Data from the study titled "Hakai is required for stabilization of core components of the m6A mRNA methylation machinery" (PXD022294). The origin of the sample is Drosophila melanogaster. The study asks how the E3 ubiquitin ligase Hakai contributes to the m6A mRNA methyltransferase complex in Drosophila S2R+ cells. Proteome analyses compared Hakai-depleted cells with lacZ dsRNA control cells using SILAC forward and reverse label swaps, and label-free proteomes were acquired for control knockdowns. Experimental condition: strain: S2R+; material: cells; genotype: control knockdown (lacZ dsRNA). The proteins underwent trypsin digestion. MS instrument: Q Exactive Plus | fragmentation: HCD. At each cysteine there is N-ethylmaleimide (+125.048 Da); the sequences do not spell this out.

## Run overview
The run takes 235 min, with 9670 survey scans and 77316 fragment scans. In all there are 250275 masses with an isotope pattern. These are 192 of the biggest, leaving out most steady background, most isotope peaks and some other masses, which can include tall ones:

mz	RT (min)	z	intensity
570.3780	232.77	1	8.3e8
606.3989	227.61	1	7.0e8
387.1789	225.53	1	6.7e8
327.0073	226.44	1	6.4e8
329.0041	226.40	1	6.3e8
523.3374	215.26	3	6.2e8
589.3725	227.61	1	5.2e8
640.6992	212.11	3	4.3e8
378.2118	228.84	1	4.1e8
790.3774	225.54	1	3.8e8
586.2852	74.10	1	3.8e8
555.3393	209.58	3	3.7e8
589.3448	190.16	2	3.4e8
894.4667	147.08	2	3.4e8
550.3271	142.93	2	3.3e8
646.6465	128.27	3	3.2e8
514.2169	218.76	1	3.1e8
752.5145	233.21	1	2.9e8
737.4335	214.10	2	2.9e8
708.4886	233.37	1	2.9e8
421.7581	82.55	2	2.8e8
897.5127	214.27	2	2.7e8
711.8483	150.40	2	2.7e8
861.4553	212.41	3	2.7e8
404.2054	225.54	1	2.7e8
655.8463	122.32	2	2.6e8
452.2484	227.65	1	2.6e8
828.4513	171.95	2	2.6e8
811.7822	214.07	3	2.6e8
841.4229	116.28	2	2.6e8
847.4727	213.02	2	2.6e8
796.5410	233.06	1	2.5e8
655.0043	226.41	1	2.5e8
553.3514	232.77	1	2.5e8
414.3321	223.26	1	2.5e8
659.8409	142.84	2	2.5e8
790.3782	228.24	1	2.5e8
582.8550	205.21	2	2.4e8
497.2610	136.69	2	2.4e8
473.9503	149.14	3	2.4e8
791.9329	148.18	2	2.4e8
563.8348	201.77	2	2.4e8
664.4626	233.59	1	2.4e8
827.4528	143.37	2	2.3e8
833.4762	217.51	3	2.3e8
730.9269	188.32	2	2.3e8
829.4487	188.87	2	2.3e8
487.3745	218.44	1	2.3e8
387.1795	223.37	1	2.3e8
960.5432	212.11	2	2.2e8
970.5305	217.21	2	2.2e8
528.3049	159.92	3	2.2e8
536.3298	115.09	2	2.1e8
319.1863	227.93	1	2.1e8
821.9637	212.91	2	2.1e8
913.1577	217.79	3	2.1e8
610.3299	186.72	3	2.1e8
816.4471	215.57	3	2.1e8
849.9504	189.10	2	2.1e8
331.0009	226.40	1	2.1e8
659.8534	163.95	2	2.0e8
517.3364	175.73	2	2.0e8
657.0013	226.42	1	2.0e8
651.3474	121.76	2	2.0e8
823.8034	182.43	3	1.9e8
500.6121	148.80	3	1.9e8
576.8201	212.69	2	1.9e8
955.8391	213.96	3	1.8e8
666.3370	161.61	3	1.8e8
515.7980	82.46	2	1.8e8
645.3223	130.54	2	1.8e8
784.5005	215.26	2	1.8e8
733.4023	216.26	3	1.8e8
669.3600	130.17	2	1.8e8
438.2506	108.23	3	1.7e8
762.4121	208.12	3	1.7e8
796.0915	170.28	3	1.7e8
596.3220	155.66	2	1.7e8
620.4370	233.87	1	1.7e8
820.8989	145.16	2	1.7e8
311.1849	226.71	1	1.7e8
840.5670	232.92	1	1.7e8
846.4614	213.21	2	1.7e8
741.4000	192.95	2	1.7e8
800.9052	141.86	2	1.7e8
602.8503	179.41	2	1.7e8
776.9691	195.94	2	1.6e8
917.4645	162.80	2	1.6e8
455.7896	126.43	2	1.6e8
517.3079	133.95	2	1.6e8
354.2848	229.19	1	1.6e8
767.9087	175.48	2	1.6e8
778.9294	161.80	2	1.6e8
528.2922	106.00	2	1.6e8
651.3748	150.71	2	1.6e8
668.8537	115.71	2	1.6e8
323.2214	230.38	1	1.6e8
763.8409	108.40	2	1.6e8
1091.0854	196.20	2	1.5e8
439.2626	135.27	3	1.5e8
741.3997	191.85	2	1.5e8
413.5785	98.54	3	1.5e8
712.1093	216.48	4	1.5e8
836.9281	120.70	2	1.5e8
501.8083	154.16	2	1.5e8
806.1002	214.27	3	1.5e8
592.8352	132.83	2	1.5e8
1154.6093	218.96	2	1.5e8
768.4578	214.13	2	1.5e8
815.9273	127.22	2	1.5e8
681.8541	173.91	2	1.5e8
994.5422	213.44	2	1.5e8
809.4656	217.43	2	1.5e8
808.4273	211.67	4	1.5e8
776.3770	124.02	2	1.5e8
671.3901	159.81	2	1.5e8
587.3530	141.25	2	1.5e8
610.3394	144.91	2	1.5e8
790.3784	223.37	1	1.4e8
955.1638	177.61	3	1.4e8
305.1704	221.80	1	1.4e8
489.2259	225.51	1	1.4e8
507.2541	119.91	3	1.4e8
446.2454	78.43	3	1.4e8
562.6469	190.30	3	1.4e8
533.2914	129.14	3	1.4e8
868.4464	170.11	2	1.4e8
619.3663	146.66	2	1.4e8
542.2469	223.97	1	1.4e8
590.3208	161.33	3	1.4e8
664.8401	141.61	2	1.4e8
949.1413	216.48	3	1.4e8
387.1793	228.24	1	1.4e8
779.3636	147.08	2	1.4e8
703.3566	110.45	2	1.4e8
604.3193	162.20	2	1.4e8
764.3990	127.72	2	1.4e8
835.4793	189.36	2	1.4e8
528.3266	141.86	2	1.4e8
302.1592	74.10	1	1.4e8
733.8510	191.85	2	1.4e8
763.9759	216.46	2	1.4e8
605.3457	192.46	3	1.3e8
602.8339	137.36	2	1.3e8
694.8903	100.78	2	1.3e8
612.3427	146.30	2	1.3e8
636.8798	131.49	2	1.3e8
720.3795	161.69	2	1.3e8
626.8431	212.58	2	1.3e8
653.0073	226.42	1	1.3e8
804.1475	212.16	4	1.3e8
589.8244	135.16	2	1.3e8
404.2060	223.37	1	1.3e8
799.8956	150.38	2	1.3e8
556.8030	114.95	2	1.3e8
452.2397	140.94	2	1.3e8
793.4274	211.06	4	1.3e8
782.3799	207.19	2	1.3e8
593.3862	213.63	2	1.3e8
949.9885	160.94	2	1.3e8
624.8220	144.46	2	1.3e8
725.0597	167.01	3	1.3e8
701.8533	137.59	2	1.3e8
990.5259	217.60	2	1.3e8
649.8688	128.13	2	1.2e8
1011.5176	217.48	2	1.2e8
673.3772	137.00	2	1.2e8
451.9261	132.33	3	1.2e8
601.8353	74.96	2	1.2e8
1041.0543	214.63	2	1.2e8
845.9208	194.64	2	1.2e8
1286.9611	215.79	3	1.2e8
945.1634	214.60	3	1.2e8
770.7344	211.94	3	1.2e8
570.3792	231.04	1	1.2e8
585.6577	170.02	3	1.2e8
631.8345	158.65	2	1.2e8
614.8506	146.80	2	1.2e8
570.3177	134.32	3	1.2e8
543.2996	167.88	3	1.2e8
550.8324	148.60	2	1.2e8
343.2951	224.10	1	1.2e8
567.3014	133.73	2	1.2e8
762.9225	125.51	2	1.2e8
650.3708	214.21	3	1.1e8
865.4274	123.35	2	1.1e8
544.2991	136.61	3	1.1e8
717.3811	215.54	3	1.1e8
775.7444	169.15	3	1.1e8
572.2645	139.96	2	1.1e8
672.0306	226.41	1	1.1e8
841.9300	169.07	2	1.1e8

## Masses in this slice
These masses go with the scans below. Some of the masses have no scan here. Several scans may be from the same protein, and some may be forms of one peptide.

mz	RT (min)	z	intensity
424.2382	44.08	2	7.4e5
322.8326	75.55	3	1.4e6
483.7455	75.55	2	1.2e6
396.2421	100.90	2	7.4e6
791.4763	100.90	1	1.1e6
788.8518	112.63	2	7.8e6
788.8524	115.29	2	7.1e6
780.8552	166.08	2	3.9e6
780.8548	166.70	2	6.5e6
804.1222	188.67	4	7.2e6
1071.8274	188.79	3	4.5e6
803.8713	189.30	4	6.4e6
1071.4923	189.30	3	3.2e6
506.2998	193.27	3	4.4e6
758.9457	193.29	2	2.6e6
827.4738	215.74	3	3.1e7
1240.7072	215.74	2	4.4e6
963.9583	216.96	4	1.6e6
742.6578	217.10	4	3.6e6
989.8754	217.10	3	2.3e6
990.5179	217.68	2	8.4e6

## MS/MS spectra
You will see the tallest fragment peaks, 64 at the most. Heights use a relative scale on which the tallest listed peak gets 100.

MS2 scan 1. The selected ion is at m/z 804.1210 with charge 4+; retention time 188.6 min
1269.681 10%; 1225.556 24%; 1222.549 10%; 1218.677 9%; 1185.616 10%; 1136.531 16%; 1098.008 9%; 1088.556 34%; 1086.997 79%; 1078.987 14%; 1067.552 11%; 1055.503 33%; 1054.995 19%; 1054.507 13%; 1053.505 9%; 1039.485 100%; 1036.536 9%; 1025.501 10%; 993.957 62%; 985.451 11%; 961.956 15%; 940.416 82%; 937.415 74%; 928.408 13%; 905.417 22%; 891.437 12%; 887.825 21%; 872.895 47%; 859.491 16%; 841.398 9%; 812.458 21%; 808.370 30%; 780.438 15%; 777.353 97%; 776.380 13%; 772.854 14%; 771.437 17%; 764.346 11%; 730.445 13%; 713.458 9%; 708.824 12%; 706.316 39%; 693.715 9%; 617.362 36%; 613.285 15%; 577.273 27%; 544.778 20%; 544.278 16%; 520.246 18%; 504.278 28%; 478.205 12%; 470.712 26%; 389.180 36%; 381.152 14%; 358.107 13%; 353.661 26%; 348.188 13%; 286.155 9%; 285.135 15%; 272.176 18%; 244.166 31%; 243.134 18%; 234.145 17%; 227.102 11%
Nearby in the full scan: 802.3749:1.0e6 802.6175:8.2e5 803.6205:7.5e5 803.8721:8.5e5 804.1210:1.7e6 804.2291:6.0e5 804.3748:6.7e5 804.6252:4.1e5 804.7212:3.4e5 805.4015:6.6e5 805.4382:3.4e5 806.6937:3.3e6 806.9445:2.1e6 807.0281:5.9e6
Best match: HAGDPVEAYVWLEEAQSM[Oxidation]DTADRYINSK as its M+2 isotope
Confidence: 0.99
Ions assigned:
234.145 y2
348.188 y3
780.438 y6
1067.552 y9
708.824 y12(2+)
772.854 y13(2+)
808.370 y14(2+)
872.895 y15(2+)
937.415 y16(2+)
993.957 y17(2+)
1086.997 y18(2+)
1136.531 y19(2+)
381.152 b4
478.205 b5
577.273 b6
706.316 b7
353.661 b7(2+)
777.353 b8
389.180 b8(2+)
940.416 b9
470.712 b9(2+)
1039.485 b10
520.246 b10(2+)
1225.556 b11
613.285 b11(2+)
764.346 y13-NH3(2+)
905.417 y16-CH4SO(2+)
928.408 y16-H2O(2+)
961.956 y17-CH4SO(2+)
985.451 y17-NH3(2+)
1054.995 y18-CH4SO(2+)
243.134 internal LE
286.155 internal VW
1055.503 y18-CH4SO(2+)+i

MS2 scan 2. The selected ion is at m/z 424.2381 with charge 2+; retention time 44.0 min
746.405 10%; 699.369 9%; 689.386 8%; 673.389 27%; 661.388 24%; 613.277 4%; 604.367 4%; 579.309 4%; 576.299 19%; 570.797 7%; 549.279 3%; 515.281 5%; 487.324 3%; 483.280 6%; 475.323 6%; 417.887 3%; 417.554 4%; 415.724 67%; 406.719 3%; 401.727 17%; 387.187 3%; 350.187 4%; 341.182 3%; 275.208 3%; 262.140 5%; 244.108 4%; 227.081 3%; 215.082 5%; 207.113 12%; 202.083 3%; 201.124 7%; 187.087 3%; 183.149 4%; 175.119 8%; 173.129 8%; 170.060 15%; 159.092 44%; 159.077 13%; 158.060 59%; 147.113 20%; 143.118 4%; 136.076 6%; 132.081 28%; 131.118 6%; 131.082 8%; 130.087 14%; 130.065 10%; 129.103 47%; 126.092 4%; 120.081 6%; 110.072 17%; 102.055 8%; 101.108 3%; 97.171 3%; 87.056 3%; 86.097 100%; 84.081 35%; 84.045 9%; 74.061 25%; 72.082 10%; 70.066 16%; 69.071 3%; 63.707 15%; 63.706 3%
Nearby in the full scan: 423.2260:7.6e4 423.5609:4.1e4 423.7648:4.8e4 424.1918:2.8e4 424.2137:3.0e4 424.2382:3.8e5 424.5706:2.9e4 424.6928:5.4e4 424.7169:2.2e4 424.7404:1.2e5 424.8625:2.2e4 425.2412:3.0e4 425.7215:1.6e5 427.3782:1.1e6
Best match: WGESLKK
Confidence: 0.99
Ions assigned:
147.113 y1
275.208 y2
475.323 y4
604.367 y5
661.388 y6
244.108 b2
129.103 y1-H2O
130.087 y1-NH3
415.724 parent-NH3(2+)
387.187 internal GESL
84.045 E-H2O immonium
84.081 K-NH3 immonium
86.097 L/I immonium
101.108 K immonium
102.055 E immonium
159.092 W immonium

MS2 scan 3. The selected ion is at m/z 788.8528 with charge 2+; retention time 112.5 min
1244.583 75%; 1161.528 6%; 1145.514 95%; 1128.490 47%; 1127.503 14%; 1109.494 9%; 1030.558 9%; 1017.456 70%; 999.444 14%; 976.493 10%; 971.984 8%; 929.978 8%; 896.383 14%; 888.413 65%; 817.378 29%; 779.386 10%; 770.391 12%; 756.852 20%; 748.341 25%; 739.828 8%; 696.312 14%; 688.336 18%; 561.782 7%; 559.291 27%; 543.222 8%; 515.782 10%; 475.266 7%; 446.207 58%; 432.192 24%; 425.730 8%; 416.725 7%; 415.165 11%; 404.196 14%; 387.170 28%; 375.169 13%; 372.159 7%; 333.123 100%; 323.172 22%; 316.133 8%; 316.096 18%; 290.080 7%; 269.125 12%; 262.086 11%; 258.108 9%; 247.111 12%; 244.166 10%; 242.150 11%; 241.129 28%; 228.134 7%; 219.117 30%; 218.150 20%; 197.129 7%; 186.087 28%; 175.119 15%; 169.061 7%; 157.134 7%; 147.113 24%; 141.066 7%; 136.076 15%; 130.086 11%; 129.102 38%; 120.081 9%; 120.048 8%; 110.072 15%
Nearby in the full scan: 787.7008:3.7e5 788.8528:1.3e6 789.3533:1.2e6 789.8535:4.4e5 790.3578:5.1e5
Best match: ANM[Oxidation]VQEAEEICAK
Confidence: 0.99
Ions assigned:
147.113 y1
218.150 y2
446.207 y3
559.291 y4
688.336 y5
817.378 y6
888.413 y7
1017.456 y8
1145.514 y9
1244.583 y10
696.312 y11(2+)
186.087 b2
333.123 b3
432.192 b4
129.102 y1-H2O
130.086 y1-NH3
999.444 y8-H2O
1127.503 y9-H2O
1128.490 y9-NH3
169.061 b2-NH3
269.125 b3-CH4SO
316.096 b3-NH3
415.165 b4-NH3
543.222 b5-NH3
404.196 a4
756.852 parent-CH4SO(2+)
219.117 internal M[Oxidation]V-CO
228.134 internal VQ
247.111 internal M[Oxidation]V
258.108 internal QE
262.086 internal NM[Oxidation]
375.169 internal M[Oxidation]VQ

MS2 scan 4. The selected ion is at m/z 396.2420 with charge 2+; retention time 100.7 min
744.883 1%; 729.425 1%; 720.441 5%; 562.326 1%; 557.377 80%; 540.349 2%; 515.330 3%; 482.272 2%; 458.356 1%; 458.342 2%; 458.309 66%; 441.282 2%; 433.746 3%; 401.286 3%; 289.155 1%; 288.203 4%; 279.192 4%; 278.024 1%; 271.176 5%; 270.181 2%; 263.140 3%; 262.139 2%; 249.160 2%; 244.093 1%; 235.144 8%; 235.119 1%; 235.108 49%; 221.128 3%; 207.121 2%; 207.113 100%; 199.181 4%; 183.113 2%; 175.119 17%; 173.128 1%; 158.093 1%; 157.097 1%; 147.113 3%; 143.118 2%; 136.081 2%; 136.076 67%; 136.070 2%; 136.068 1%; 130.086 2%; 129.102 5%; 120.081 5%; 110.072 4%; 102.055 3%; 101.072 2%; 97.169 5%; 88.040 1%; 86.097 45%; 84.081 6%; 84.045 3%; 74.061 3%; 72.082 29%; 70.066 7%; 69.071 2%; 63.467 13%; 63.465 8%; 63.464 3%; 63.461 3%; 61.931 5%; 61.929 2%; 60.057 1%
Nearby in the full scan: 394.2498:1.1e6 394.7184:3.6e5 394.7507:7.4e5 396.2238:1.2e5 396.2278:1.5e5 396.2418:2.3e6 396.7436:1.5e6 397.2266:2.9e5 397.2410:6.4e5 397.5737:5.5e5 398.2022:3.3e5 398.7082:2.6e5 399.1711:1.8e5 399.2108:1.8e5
Best match: AYVGLLR
Confidence: 0.99
Ions assigned:
175.119 y1
288.203 y2
401.286 y3
458.309 y4
557.377 y5
279.192 y5(2+)
720.441 y6
235.108 b2
158.093 y1-NH3
271.176 y2-NH3
441.282 y4-NH3
540.349 y5-NH3
207.113 a2
129.102 internal VG-CO
157.097 internal VG
235.144 internal YV-CO
263.140 internal YV
270.181 internal VGL
72.082 V immonium
86.097 L/I immonium
136.076 Y immonium

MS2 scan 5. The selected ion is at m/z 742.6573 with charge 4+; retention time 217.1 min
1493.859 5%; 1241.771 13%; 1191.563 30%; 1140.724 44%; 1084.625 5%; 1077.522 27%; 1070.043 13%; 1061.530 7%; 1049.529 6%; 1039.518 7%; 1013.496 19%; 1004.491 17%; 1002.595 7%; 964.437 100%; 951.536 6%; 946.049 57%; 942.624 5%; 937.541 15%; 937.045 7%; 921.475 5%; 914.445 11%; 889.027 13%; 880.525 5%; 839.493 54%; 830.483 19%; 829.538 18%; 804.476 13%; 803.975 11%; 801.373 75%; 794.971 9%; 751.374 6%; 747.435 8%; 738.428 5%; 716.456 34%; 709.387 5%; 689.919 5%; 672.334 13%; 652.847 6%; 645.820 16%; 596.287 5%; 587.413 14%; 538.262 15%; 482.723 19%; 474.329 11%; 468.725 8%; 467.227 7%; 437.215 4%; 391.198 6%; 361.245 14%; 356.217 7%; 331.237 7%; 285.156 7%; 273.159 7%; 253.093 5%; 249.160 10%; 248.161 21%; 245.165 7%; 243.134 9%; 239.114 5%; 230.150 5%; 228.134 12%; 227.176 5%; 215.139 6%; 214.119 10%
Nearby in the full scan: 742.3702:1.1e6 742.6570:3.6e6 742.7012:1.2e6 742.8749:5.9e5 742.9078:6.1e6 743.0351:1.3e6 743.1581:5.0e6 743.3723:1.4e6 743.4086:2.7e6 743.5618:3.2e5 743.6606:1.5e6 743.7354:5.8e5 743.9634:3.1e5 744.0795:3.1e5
Best match: DTDRALEYINVAIDHTPTLIELLITK
Confidence: 0.99
Ions assigned:
248.161 y2
361.245 y3
474.329 y4
587.413 y5
716.456 y6
829.538 y7
942.624 y8
1140.724 y10
1241.771 y11
689.919 y12(2+)
1493.859 y13
747.435 y13(2+)
803.975 y14(2+)
839.493 y15(2+)
889.027 y16(2+)
946.049 y17(2+)
1002.595 y18(2+)
951.536 y25(3+)
672.334 b6
801.373 b7
964.437 b8
482.723 b8(2+)
1077.522 b9
1191.563 b10
596.287 b10(2+)
645.820 b11(2+)
914.445 b16(2+)
1013.496 b18(2+)
1070.043 b19(2+)
230.150 y2-H2O
738.428 y13-H2O(2+)
794.971 y14-H2O(2+)
830.483 y15-H2O(2+)
937.045 y17-H2O(2+)
937.541 y17-NH3(2+)
1004.491 b18-H2O(2+)
1061.530 b19-NH3(2+)
1049.529 a9
214.119 internal NV
215.139 internal TL
227.176 internal LI
228.134 internal IN
239.114 internal HT
243.134 internal LE
253.093 internal DH
285.156 internal NVA
356.217 internal LIE
391.198 internal YIN
437.215 internal AIDH
467.227 internal IDHT
804.476 y14(2+)+i

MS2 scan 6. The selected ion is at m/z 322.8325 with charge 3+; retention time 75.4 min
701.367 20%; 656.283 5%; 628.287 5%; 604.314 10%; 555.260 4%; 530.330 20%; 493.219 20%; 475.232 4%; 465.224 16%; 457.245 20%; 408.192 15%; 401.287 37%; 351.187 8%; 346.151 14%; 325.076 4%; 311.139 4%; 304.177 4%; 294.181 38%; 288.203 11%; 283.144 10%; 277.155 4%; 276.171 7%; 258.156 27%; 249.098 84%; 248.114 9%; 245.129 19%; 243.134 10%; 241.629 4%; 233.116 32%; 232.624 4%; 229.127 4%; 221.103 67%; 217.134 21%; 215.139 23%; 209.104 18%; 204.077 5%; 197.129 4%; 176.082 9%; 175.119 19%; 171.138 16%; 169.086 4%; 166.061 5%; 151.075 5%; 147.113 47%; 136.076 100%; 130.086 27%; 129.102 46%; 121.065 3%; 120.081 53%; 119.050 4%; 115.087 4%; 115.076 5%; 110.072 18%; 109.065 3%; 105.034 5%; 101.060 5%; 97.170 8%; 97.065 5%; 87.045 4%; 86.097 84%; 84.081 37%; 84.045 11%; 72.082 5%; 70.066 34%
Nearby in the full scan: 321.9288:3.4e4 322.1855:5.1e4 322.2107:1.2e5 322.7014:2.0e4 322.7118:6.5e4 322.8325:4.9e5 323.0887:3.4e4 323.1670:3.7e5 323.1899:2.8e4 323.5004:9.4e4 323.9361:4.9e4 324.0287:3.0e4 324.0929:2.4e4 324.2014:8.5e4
Best match: QHPFYFK
Confidence: 0.99
Ions assigned:
147.113 y1
294.181 y2
457.245 y3
229.127 y3(2+)
604.314 y4
701.367 y5
351.187 y5(2+)
129.102 y1-H2O
130.086 y1-NH3
276.171 y2-H2O
277.155 y2-NH3
248.114 b2-H2O
249.098 b2-NH3
346.151 b3-NH3
493.219 b4-NH3
656.283 b5-NH3
217.134 internal PF-CO
245.129 internal PF
283.144 internal FY-CO
311.139 internal FY
408.192 internal PFY
555.260 internal PFYF
70.066 P immonium
84.045 Q-NH3 immonium
84.081 K-NH3 immonium
110.072 H immonium
120.081 F immonium
136.076 Y immonium

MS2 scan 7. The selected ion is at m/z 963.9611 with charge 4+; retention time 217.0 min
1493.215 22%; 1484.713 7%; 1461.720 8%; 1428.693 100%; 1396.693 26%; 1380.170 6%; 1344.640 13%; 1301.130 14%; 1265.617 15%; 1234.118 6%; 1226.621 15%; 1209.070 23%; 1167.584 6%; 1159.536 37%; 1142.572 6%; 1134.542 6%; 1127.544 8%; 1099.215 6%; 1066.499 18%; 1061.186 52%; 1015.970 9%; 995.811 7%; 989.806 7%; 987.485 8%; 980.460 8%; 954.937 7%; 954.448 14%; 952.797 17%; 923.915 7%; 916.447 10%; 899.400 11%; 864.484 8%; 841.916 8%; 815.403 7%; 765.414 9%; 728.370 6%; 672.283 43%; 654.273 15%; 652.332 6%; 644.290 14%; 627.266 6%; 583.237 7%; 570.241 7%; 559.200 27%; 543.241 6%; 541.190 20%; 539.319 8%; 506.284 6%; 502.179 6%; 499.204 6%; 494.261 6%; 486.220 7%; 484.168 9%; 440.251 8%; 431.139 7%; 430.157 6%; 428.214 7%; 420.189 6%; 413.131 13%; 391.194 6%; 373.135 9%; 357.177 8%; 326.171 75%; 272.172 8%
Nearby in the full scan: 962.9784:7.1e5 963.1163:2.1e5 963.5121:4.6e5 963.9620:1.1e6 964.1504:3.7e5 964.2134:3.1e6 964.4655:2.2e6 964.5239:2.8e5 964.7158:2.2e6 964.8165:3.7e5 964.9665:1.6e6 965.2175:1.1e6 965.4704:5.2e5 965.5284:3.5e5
Best match: EDADAGIPVEPASALVWTALFLAQHYDYM[Oxidation]RDTDR
Confidence: 0.99
Ions assigned:
391.194 y3
923.915 y14(2+)
980.460 y15(2+)
1015.970 y16(2+)
1066.499 y17(2+)
1159.536 y18(2+)
1209.070 y19(2+)
1265.617 y20(2+)
1301.130 y21(2+)
1344.640 y22(2+)
1380.170 y23(2+)
1428.693 y24(2+)
952.797 y24(3+)
1493.215 y25(2+)
995.811 y25(3+)
1061.186 y27(3+)
431.139 b4
502.179 b5
559.200 b6
672.283 b7
1127.544 y18-CH4SO(2+)
1396.693 y24-CH4SO(2+)
1484.713 y25-NH3(2+)
413.131 b4-H2O
484.168 b5-H2O
541.190 b6-H2O
654.273 b7-H2O
644.290 a7
326.171 internal PVE
357.177 internal DAGI
373.135 internal DADA
440.251 internal PASAL
494.261 internal PVEPA
539.319 internal PASALV

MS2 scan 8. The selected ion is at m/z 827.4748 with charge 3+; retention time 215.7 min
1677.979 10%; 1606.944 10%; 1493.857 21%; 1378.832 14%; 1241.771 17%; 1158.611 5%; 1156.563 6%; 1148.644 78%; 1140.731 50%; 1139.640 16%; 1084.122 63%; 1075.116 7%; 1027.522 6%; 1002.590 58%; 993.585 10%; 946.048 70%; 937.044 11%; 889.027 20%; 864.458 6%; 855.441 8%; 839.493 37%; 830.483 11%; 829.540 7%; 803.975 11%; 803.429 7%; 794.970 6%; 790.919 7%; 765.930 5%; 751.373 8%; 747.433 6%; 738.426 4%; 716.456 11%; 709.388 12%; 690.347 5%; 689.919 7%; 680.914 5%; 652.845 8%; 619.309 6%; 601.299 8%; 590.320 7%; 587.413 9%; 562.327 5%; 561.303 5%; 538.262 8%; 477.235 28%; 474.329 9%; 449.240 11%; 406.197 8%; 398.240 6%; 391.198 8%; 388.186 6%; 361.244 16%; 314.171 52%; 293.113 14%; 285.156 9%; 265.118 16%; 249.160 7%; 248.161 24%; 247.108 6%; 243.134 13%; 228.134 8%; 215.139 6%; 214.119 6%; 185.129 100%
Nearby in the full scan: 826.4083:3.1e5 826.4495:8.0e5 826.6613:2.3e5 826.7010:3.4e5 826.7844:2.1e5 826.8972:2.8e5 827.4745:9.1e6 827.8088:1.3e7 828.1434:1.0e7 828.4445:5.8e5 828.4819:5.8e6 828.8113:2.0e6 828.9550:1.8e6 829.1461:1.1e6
Relative to scan 5, this peptide measures about 487.20 Da lighter. The peaks in common include scan 5's y12(2+), y13, y13(2+), y14(2+), y15(2+), y16(2+), y17(2+) and y18(2+). Shifted by that mass: scan 5's b7 to 314.171 (b3 here), b8 to 477.235 (b4 here), b9 to 590.320 (b5 here).
Best match: ALEYINVAIDHTPTLIELLITK
Confidence: 0.99
Ions assigned:
248.161 y2
361.244 y3
474.329 y4
587.413 y5
716.456 y6
829.540 y7
1140.731 y10
1241.771 y11
1378.832 y12
689.919 y12(2+)
1493.857 y13
747.433 y13(2+)
1606.944 y14
803.975 y14(2+)
1677.979 y15
839.493 y15(2+)
889.027 y16(2+)
946.048 y17(2+)
1002.590 y18(2+)
1084.122 y19(2+)
1148.644 y20(2+)
185.129 b2
314.171 b3
477.235 b4
590.320 b5
803.429 b7
680.914 y12-H2O(2+)
738.426 y13-H2O(2+)
794.970 y14-H2O(2+)
830.483 y15-H2O(2+)
937.044 y17-H2O(2+)
993.585 y18-H2O(2+)
1075.116 y19-H2O(2+)
1139.640 y20-H2O(2+)
449.240 a4
562.327 a5
214.119 internal NV
215.139 internal TL
228.134 internal IN
243.134 internal LE
265.118 internal EY-CO
285.156 internal NVA
293.113 internal EY
388.186 internal LEY-H2O
391.198 internal YIN
398.240 internal INVA
406.197 internal LEY

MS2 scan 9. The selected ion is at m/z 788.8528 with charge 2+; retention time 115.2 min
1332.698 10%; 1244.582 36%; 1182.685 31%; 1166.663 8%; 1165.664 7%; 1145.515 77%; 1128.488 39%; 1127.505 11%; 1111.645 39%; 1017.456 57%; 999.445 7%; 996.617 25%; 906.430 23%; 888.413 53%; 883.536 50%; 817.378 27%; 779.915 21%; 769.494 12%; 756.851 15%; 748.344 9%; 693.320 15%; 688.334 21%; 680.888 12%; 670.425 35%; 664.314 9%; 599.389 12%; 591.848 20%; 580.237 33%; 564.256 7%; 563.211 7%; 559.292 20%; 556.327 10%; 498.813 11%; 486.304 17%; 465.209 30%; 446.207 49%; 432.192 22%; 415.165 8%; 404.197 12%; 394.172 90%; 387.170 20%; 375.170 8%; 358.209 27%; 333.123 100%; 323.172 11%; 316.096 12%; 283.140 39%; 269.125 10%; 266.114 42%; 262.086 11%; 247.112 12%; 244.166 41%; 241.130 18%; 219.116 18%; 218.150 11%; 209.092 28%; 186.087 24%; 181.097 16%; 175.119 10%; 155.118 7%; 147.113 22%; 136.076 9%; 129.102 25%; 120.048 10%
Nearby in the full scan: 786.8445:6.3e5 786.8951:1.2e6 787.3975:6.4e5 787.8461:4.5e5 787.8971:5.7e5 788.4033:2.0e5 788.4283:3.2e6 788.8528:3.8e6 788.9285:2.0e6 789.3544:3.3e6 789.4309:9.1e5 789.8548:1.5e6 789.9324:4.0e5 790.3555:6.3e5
Same precursor as scan 3, but 3 min later. Recurring here: scan 3's y3, y4, y5, y6, y7, y8, y9 and y10.
Best match: ANM[Oxidation]VQEAEEICAK
Confidence: 0.99
Ions assigned:
147.113 y1
218.150 y2
446.207 y3
559.292 y4
688.334 y5
817.378 y6
888.413 y7
1017.456 y8
1145.515 y9
1244.582 y10
186.087 b2
333.123 b3
432.192 b4
129.102 y1-H2O
999.445 y8-H2O
1127.505 y9-H2O
1128.488 y9-NH3
564.256 y9-H2O(2+)
269.125 b3-CH4SO
316.096 b3-NH3
415.165 b4-NH3
404.197 a4
756.851 parent-CH4SO(2+)
375.170 internal M[Oxidation]VQ

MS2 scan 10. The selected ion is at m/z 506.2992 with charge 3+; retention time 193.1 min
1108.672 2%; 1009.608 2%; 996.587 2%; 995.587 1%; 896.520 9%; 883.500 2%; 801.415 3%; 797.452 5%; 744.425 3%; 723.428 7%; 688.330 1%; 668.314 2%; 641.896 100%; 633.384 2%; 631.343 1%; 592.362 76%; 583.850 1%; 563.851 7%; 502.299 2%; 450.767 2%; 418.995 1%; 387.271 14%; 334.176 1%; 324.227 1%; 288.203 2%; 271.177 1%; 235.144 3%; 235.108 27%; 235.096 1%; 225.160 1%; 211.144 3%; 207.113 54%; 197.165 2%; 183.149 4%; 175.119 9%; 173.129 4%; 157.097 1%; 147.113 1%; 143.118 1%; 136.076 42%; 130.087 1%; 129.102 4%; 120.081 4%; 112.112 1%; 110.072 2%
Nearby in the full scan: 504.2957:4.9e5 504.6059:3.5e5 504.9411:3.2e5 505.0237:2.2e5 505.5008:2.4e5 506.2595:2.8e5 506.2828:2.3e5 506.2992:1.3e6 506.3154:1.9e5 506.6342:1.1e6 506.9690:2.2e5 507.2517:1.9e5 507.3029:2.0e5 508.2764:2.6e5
Against scan 4, this peptide measures about 725.41 Da heavier. Shared peaks include that scan's b2, y1 and y2. Shifted by that mass, divided by the ion's charge: scan 4's y5(2+) to 641.896 (y11(2+) here).
Best match: AYVGLLRLEDVLR
Confidence: 0.99
Ions assigned:
175.119 y1
288.203 y2
387.271 y3
502.299 y4
631.343 y5
744.425 y6
450.767 y7(2+)
563.851 y9(2+)
592.362 y10(2+)
641.896 y11(2+)
723.428 y12(2+)
235.108 b2
334.176 b3
271.177 y2-NH3
883.500 y7-NH3
996.587 y8-NH3
583.850 y10-NH3(2+)
633.384 y11-NH3(2+)
207.113 a2
129.102 internal VG-CO
157.097 internal VG
136.076 Y immonium

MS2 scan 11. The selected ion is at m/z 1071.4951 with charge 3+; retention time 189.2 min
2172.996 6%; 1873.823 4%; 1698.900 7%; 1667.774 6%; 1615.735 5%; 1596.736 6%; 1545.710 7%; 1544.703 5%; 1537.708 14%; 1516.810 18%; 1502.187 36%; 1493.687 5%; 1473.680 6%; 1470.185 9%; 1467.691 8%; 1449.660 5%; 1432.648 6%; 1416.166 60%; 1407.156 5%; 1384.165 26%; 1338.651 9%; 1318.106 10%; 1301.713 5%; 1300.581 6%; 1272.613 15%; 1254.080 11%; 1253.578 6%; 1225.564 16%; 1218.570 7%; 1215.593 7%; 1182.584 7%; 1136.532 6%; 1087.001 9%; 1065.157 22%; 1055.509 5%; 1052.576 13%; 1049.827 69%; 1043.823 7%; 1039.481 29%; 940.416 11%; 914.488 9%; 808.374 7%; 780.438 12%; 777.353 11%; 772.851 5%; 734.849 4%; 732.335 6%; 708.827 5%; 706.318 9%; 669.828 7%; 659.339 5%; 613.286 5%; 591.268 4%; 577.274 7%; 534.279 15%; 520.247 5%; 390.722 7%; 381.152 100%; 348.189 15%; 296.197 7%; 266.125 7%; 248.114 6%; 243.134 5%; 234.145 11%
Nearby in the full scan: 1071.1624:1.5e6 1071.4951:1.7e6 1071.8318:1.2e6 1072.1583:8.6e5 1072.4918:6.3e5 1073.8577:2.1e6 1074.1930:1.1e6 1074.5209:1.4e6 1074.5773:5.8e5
Best match: HAGDPVEAYVWLEEAQSM[Oxidation]DTADRYINSK as its M+1 isotope
Confidence: 0.99
Ions assigned:
234.145 y2
348.189 y3
780.438 y6
390.722 y6(2+)
534.279 y9(2+)
1182.584 y10
708.827 y12(2+)
1544.703 y13
772.851 y13(2+)
1615.735 y14
808.374 y14(2+)
1873.823 y16
2172.996 y18
1087.001 y18(2+)
1136.532 y19(2+)
1253.578 y21(2+)
1318.106 y22(2+)
1416.166 y24(2+)
1473.680 y25(2+)
1502.187 y26(2+)
1537.708 y27(2+)
266.125 b3
381.152 b4
577.274 b6
706.318 b7
777.353 b8
940.416 b9
1039.481 b10
520.247 b10(2+)
1225.564 b11
613.286 b11(2+)
1338.651 b12
669.828 b12(2+)
1467.691 b13
1596.736 b14
1667.774 b15
1432.648 b25(2+)
1384.165 y24-CH4SO(2+)
1407.156 y24-H2O(2+)
1470.185 y26-CH4SO(2+)
1493.687 y26-NH3(2+)
248.114 b3-H2O
1049.827 parent-CH4SO(3+)
1065.157 parent-H2O(3+)
243.134 internal LE
659.339 internal PVEAYV
1254.080 y21(2+)+i
1545.710 y13+i

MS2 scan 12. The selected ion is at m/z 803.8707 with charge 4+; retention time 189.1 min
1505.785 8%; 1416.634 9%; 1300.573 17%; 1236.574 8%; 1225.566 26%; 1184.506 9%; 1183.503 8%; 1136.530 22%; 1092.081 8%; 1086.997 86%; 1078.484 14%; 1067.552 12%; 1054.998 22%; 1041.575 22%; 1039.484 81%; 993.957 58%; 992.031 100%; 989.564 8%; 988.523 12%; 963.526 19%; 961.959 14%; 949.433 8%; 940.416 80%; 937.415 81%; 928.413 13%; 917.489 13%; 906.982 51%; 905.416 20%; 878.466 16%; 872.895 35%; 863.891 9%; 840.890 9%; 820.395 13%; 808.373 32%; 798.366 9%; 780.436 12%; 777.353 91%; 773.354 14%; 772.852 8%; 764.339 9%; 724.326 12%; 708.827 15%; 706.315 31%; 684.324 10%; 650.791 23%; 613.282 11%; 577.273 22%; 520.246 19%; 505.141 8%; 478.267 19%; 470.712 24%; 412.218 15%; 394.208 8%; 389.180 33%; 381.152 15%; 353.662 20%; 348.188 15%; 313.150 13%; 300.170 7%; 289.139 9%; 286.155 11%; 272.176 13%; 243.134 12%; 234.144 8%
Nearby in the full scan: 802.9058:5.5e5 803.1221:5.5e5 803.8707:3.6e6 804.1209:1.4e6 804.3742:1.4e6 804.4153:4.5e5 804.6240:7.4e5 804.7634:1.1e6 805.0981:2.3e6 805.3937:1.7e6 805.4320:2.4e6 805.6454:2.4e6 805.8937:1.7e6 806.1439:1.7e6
Best match: HAGDPVEAYVWLEEAQSM[Oxidation]DTADRYINSK as its M+1 isotope
Confidence: 0.99
Ions assigned:
234.144 y2
348.188 y3
780.436 y6
1067.552 y9
1416.634 y12
708.827 y12(2+)
772.852 y13(2+)
808.373 y14(2+)
872.895 y15(2+)
937.415 y16(2+)
993.957 y17(2+)
1086.997 y18(2+)
1136.530 y19(2+)
381.152 b4
577.273 b6
289.139 b6(2+)
706.315 b7
353.662 b7(2+)
777.353 b8
389.180 b8(2+)
940.416 b9
470.712 b9(2+)
1039.484 b10
520.246 b10(2+)
1225.566 b11
613.282 b11(2+)
764.339 y13-NH3(2+)
840.890 y15-CH4SO(2+)
863.891 y15-H2O(2+)
905.416 y16-CH4SO(2+)
928.413 y16-H2O(2+)
961.959 y17-CH4SO(2+)
1054.998 y18-CH4SO(2+)
1078.484 y18-NH3(2+)
243.134 internal LE
272.176 internal WL-CO
286.155 internal VW
300.170 internal WL
773.354 y13(2+)+i

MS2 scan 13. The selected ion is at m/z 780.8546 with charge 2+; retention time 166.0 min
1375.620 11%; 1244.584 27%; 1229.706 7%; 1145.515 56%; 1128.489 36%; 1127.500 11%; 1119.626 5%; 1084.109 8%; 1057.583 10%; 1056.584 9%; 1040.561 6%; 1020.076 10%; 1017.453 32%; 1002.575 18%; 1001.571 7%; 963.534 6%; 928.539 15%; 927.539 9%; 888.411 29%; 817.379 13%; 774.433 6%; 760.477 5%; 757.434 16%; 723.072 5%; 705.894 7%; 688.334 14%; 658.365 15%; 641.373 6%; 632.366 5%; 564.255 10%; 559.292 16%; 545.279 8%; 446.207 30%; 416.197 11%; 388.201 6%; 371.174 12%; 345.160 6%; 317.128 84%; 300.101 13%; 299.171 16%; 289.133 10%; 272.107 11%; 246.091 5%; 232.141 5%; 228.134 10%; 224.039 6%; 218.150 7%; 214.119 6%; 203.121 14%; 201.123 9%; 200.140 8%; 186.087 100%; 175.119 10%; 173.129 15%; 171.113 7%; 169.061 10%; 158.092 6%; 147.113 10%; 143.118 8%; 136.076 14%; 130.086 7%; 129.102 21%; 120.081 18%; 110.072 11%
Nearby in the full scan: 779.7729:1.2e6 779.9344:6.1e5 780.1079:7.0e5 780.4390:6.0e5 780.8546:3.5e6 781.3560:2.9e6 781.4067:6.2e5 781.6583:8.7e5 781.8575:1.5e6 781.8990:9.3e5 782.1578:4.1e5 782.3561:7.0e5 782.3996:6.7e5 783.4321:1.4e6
Relative to scan 3, the neutral mass is about 16.00 Da lighter. The peaks in common include that scan's y3, y4, y5, y6, y7, y8, y9 and y10. Moved by the same mass: that scan's b3 to 317.128, b4 to 416.197.
Best match: ANMVQEAEEICAK
Confidence: 0.99
Ions assigned:
147.113 y1
218.150 y2
446.207 y3
559.292 y4
688.334 y5
817.379 y6
888.411 y7
1017.453 y8
1145.515 y9
1244.584 y10
1375.620 y11
186.087 b2
317.128 b3
416.197 b4
129.102 y1-H2O
130.086 y1-NH3
200.140 y2-H2O
201.123 y2-NH3
1127.500 y9-H2O
1128.489 y9-NH3
564.255 y9-H2O(2+)
169.061 b2-NH3
300.101 b3-NH3
158.092 a2
289.133 a3
388.201 a4
228.134 internal VQ
246.091 internal NM
345.160 internal NMV

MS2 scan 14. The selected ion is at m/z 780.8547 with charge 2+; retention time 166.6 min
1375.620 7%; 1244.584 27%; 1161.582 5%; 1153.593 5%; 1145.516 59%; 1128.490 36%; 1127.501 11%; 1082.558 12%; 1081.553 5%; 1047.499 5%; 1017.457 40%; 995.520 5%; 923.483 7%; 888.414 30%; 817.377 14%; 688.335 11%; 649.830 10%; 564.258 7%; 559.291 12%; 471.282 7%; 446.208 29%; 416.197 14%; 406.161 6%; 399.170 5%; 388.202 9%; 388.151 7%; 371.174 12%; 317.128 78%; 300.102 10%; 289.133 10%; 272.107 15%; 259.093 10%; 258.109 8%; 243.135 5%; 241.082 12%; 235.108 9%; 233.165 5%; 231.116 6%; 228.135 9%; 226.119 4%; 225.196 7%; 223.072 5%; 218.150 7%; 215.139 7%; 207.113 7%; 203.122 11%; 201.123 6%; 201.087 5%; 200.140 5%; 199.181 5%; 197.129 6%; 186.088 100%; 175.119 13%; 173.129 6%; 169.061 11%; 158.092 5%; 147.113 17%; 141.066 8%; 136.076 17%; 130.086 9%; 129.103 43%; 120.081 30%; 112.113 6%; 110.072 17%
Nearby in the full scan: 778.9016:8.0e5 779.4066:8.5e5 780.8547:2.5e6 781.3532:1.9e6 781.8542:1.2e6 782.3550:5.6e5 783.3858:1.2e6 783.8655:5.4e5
Same precursor as scan 13. Shared peaks include that scan's y4, y5, y6, y7, y8, y9, y10 and y11.
Best match: ANMVQEAEEICAK
Confidence: 0.99
Ions assigned:
147.113 y1
218.150 y2
446.208 y3
559.291 y4
688.335 y5
817.377 y6
888.414 y7
1017.457 y8
1145.516 y9
1244.584 y10
1375.620 y11
186.088 b2
317.128 b3
416.197 b4
129.103 y1-H2O
130.086 y1-NH3
200.140 y2-H2O
201.123 y2-NH3
1127.501 y9-H2O
1128.490 y9-NH3
564.258 y9-H2O(2+)
169.061 b2-NH3
300.102 b3-NH3
399.170 b4-NH3
158.092 a2
289.133 a3
388.202 a4
201.087 internal EA
203.122 internal MV-CO
215.139 internal EI-CO
228.135 internal VQ
231.116 internal MV
241.082 internal EE-H2O
243.135 internal EI
258.109 internal QE
259.093 internal EE

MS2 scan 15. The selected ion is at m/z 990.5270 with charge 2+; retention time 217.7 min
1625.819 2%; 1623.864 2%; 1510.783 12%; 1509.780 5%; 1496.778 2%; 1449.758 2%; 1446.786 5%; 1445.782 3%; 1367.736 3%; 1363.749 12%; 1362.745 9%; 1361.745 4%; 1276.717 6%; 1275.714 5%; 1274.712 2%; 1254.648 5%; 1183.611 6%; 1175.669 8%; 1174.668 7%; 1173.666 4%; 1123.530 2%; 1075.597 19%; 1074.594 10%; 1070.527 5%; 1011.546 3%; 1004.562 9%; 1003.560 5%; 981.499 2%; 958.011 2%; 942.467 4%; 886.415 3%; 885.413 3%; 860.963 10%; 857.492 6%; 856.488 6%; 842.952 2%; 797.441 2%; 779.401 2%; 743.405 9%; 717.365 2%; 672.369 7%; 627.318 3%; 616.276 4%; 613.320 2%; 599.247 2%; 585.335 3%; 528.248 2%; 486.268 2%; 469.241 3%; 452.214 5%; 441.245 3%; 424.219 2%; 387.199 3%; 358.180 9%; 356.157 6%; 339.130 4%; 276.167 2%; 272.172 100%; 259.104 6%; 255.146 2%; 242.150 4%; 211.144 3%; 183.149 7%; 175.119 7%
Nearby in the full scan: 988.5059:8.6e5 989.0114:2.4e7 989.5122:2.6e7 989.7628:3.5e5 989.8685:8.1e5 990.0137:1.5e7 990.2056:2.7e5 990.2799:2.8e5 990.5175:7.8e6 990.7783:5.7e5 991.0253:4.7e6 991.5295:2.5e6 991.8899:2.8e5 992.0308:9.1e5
Best match: AAVIEELALQYFENLTR
Confidence: 0.90
Ions assigned:
175.119 y1
276.167 y2
779.401 y6
942.467 y7
1070.527 y8
1183.611 y9
1254.648 y10
1367.736 y11
1496.778 y12
1625.819 y13
242.150 b3
613.320 b6
797.441 b8
486.268 y4-NH3
Another precursor seems to contribute: SGNPIM[Oxidation]STVAFLASVVDPR (2+), giving b3 259.104, y2 272.172, b4 356.157, y3 387.199, b5 469.241, y5 585.335, b6 616.276, y6 672.369, y7 743.405, y8 856.488, y9 1003.560, y10 1074.594, y11 1173.666, y12 1274.712, y13 1361.745

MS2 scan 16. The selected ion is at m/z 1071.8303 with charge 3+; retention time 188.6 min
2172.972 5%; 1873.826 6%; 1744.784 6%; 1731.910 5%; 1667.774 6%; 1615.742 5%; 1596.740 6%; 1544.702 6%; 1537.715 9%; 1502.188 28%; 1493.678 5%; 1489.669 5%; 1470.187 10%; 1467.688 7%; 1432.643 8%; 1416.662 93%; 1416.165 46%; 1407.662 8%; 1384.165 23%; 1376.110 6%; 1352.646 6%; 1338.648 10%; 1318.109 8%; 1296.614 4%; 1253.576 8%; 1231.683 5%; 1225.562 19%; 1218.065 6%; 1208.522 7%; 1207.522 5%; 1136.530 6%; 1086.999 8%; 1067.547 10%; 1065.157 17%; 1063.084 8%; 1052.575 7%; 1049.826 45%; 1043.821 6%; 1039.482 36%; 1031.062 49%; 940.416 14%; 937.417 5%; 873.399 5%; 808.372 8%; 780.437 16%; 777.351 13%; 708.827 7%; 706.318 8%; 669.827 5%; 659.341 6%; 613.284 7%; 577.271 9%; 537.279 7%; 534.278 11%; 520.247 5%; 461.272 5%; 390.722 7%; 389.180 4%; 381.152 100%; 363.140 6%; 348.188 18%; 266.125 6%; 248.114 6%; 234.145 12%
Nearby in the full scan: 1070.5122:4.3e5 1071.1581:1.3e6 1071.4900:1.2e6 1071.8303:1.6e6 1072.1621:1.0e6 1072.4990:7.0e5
Best match: HAGDPVEAYVWLEEAQSM[Oxidation]DTADRYINSK as its M+2 isotope
Confidence: 0.99
Ions assigned:
234.145 y2
348.188 y3
461.272 y4
780.437 y6
390.722 y6(2+)
1067.547 y9
534.278 y9(2+)
708.827 y12(2+)
1544.702 y13
1615.742 y14
808.372 y14(2+)
1744.784 y15
1873.826 y16
937.417 y16(2+)
2172.972 y18
1086.999 y18(2+)
1136.530 y19(2+)
1218.065 y20(2+)
1253.576 y21(2+)
1318.109 y22(2+)
1416.165 y24(2+)
1502.188 y26(2+)
1537.715 y27(2+)
266.125 b3
381.152 b4
577.271 b6
706.318 b7
777.351 b8
389.180 b8(2+)
940.416 b9
1039.482 b10
520.247 b10(2+)
1225.562 b11
613.284 b11(2+)
1338.648 b12
669.827 b12(2+)
1467.688 b13
1596.740 b14
1667.774 b15
1376.110 b24(2+)
1432.643 b25(2+)
1489.669 b26(2+)
1352.646 y12-CH4SO
1384.165 y24-CH4SO(2+)
1407.662 y24-NH3(2+)
1470.187 y26-CH4SO(2+)
1493.678 y26-NH3(2+)
248.114 b3-H2O
363.140 b4-H2O
1207.522 b22-H2O(2+)
1049.826 parent-CH4SO(3+)
1065.157 parent-H2O(3+)
659.341 internal PVEAYV
1416.662 y24(2+)+i

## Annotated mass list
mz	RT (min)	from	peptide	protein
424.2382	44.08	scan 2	WGESLKK	Naa15-16
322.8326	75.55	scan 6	QHPFYFK	Naa15-16
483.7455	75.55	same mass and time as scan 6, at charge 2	QHPFYFK	Naa15-16
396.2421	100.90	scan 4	AYVGLLR	Naa15-16
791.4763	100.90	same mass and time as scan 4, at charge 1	AYVGLLR	Naa15-16
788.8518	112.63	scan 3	ANM[Oxidation]VQEAEEICAK	Naa15-16
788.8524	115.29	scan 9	ANM[Oxidation]VQEAEEICAK	Naa15-16
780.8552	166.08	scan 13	ANMVQEAEEICAK	Naa15-16
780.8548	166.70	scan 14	ANMVQEAEEICAK	Naa15-16
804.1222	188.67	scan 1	HAGDPVEAYVWLEEAQSM[Oxidation]DTADRYINSK as its M+2 isotope	Naa15-16
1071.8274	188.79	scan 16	HAGDPVEAYVWLEEAQSM[Oxidation]DTADRYINSK as its M+2 isotope	Naa15-16
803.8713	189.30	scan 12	HAGDPVEAYVWLEEAQSM[Oxidation]DTADRYINSK as its M+1 isotope	Naa15-16
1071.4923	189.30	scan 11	HAGDPVEAYVWLEEAQSM[Oxidation]DTADRYINSK as its M+1 isotope	Naa15-16
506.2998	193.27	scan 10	AYVGLLRLEDVLR	Naa15-16
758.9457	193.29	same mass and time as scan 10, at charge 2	AYVGLLRLEDVLR	Naa15-16
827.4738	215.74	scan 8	ALEYINVAIDHTPTLIELLITK	Naa15-16
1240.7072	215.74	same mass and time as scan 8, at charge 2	ALEYINVAIDHTPTLIELLITK	Naa15-16
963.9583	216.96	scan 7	EDADAGIPVEPASALVWTALFLAQHYDYM[Oxidation]RDTDR	Naa15-16
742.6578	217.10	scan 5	DTDRALEYINVAIDHTPTLIELLITK	Naa15-16
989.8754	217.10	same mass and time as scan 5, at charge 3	DTDRALEYINVAIDHTPTLIELLITK	Naa15-16
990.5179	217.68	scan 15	AAVIEELALQYFENLTR	Naa15-16

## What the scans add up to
- Scans 1, 2, 3, 4, 5, 6, 7, 8, 9, 10, 11, 12, 13, 14, 15 and 16: 10 peptides of N(Alpha)-acetyltransferase 15/16, isoform A (Naa15-16, Q9VWI2). These scans cover residues 339-355, 362-417, 423-450, 458-470, 504-510 and 540-559 of its 890 residues.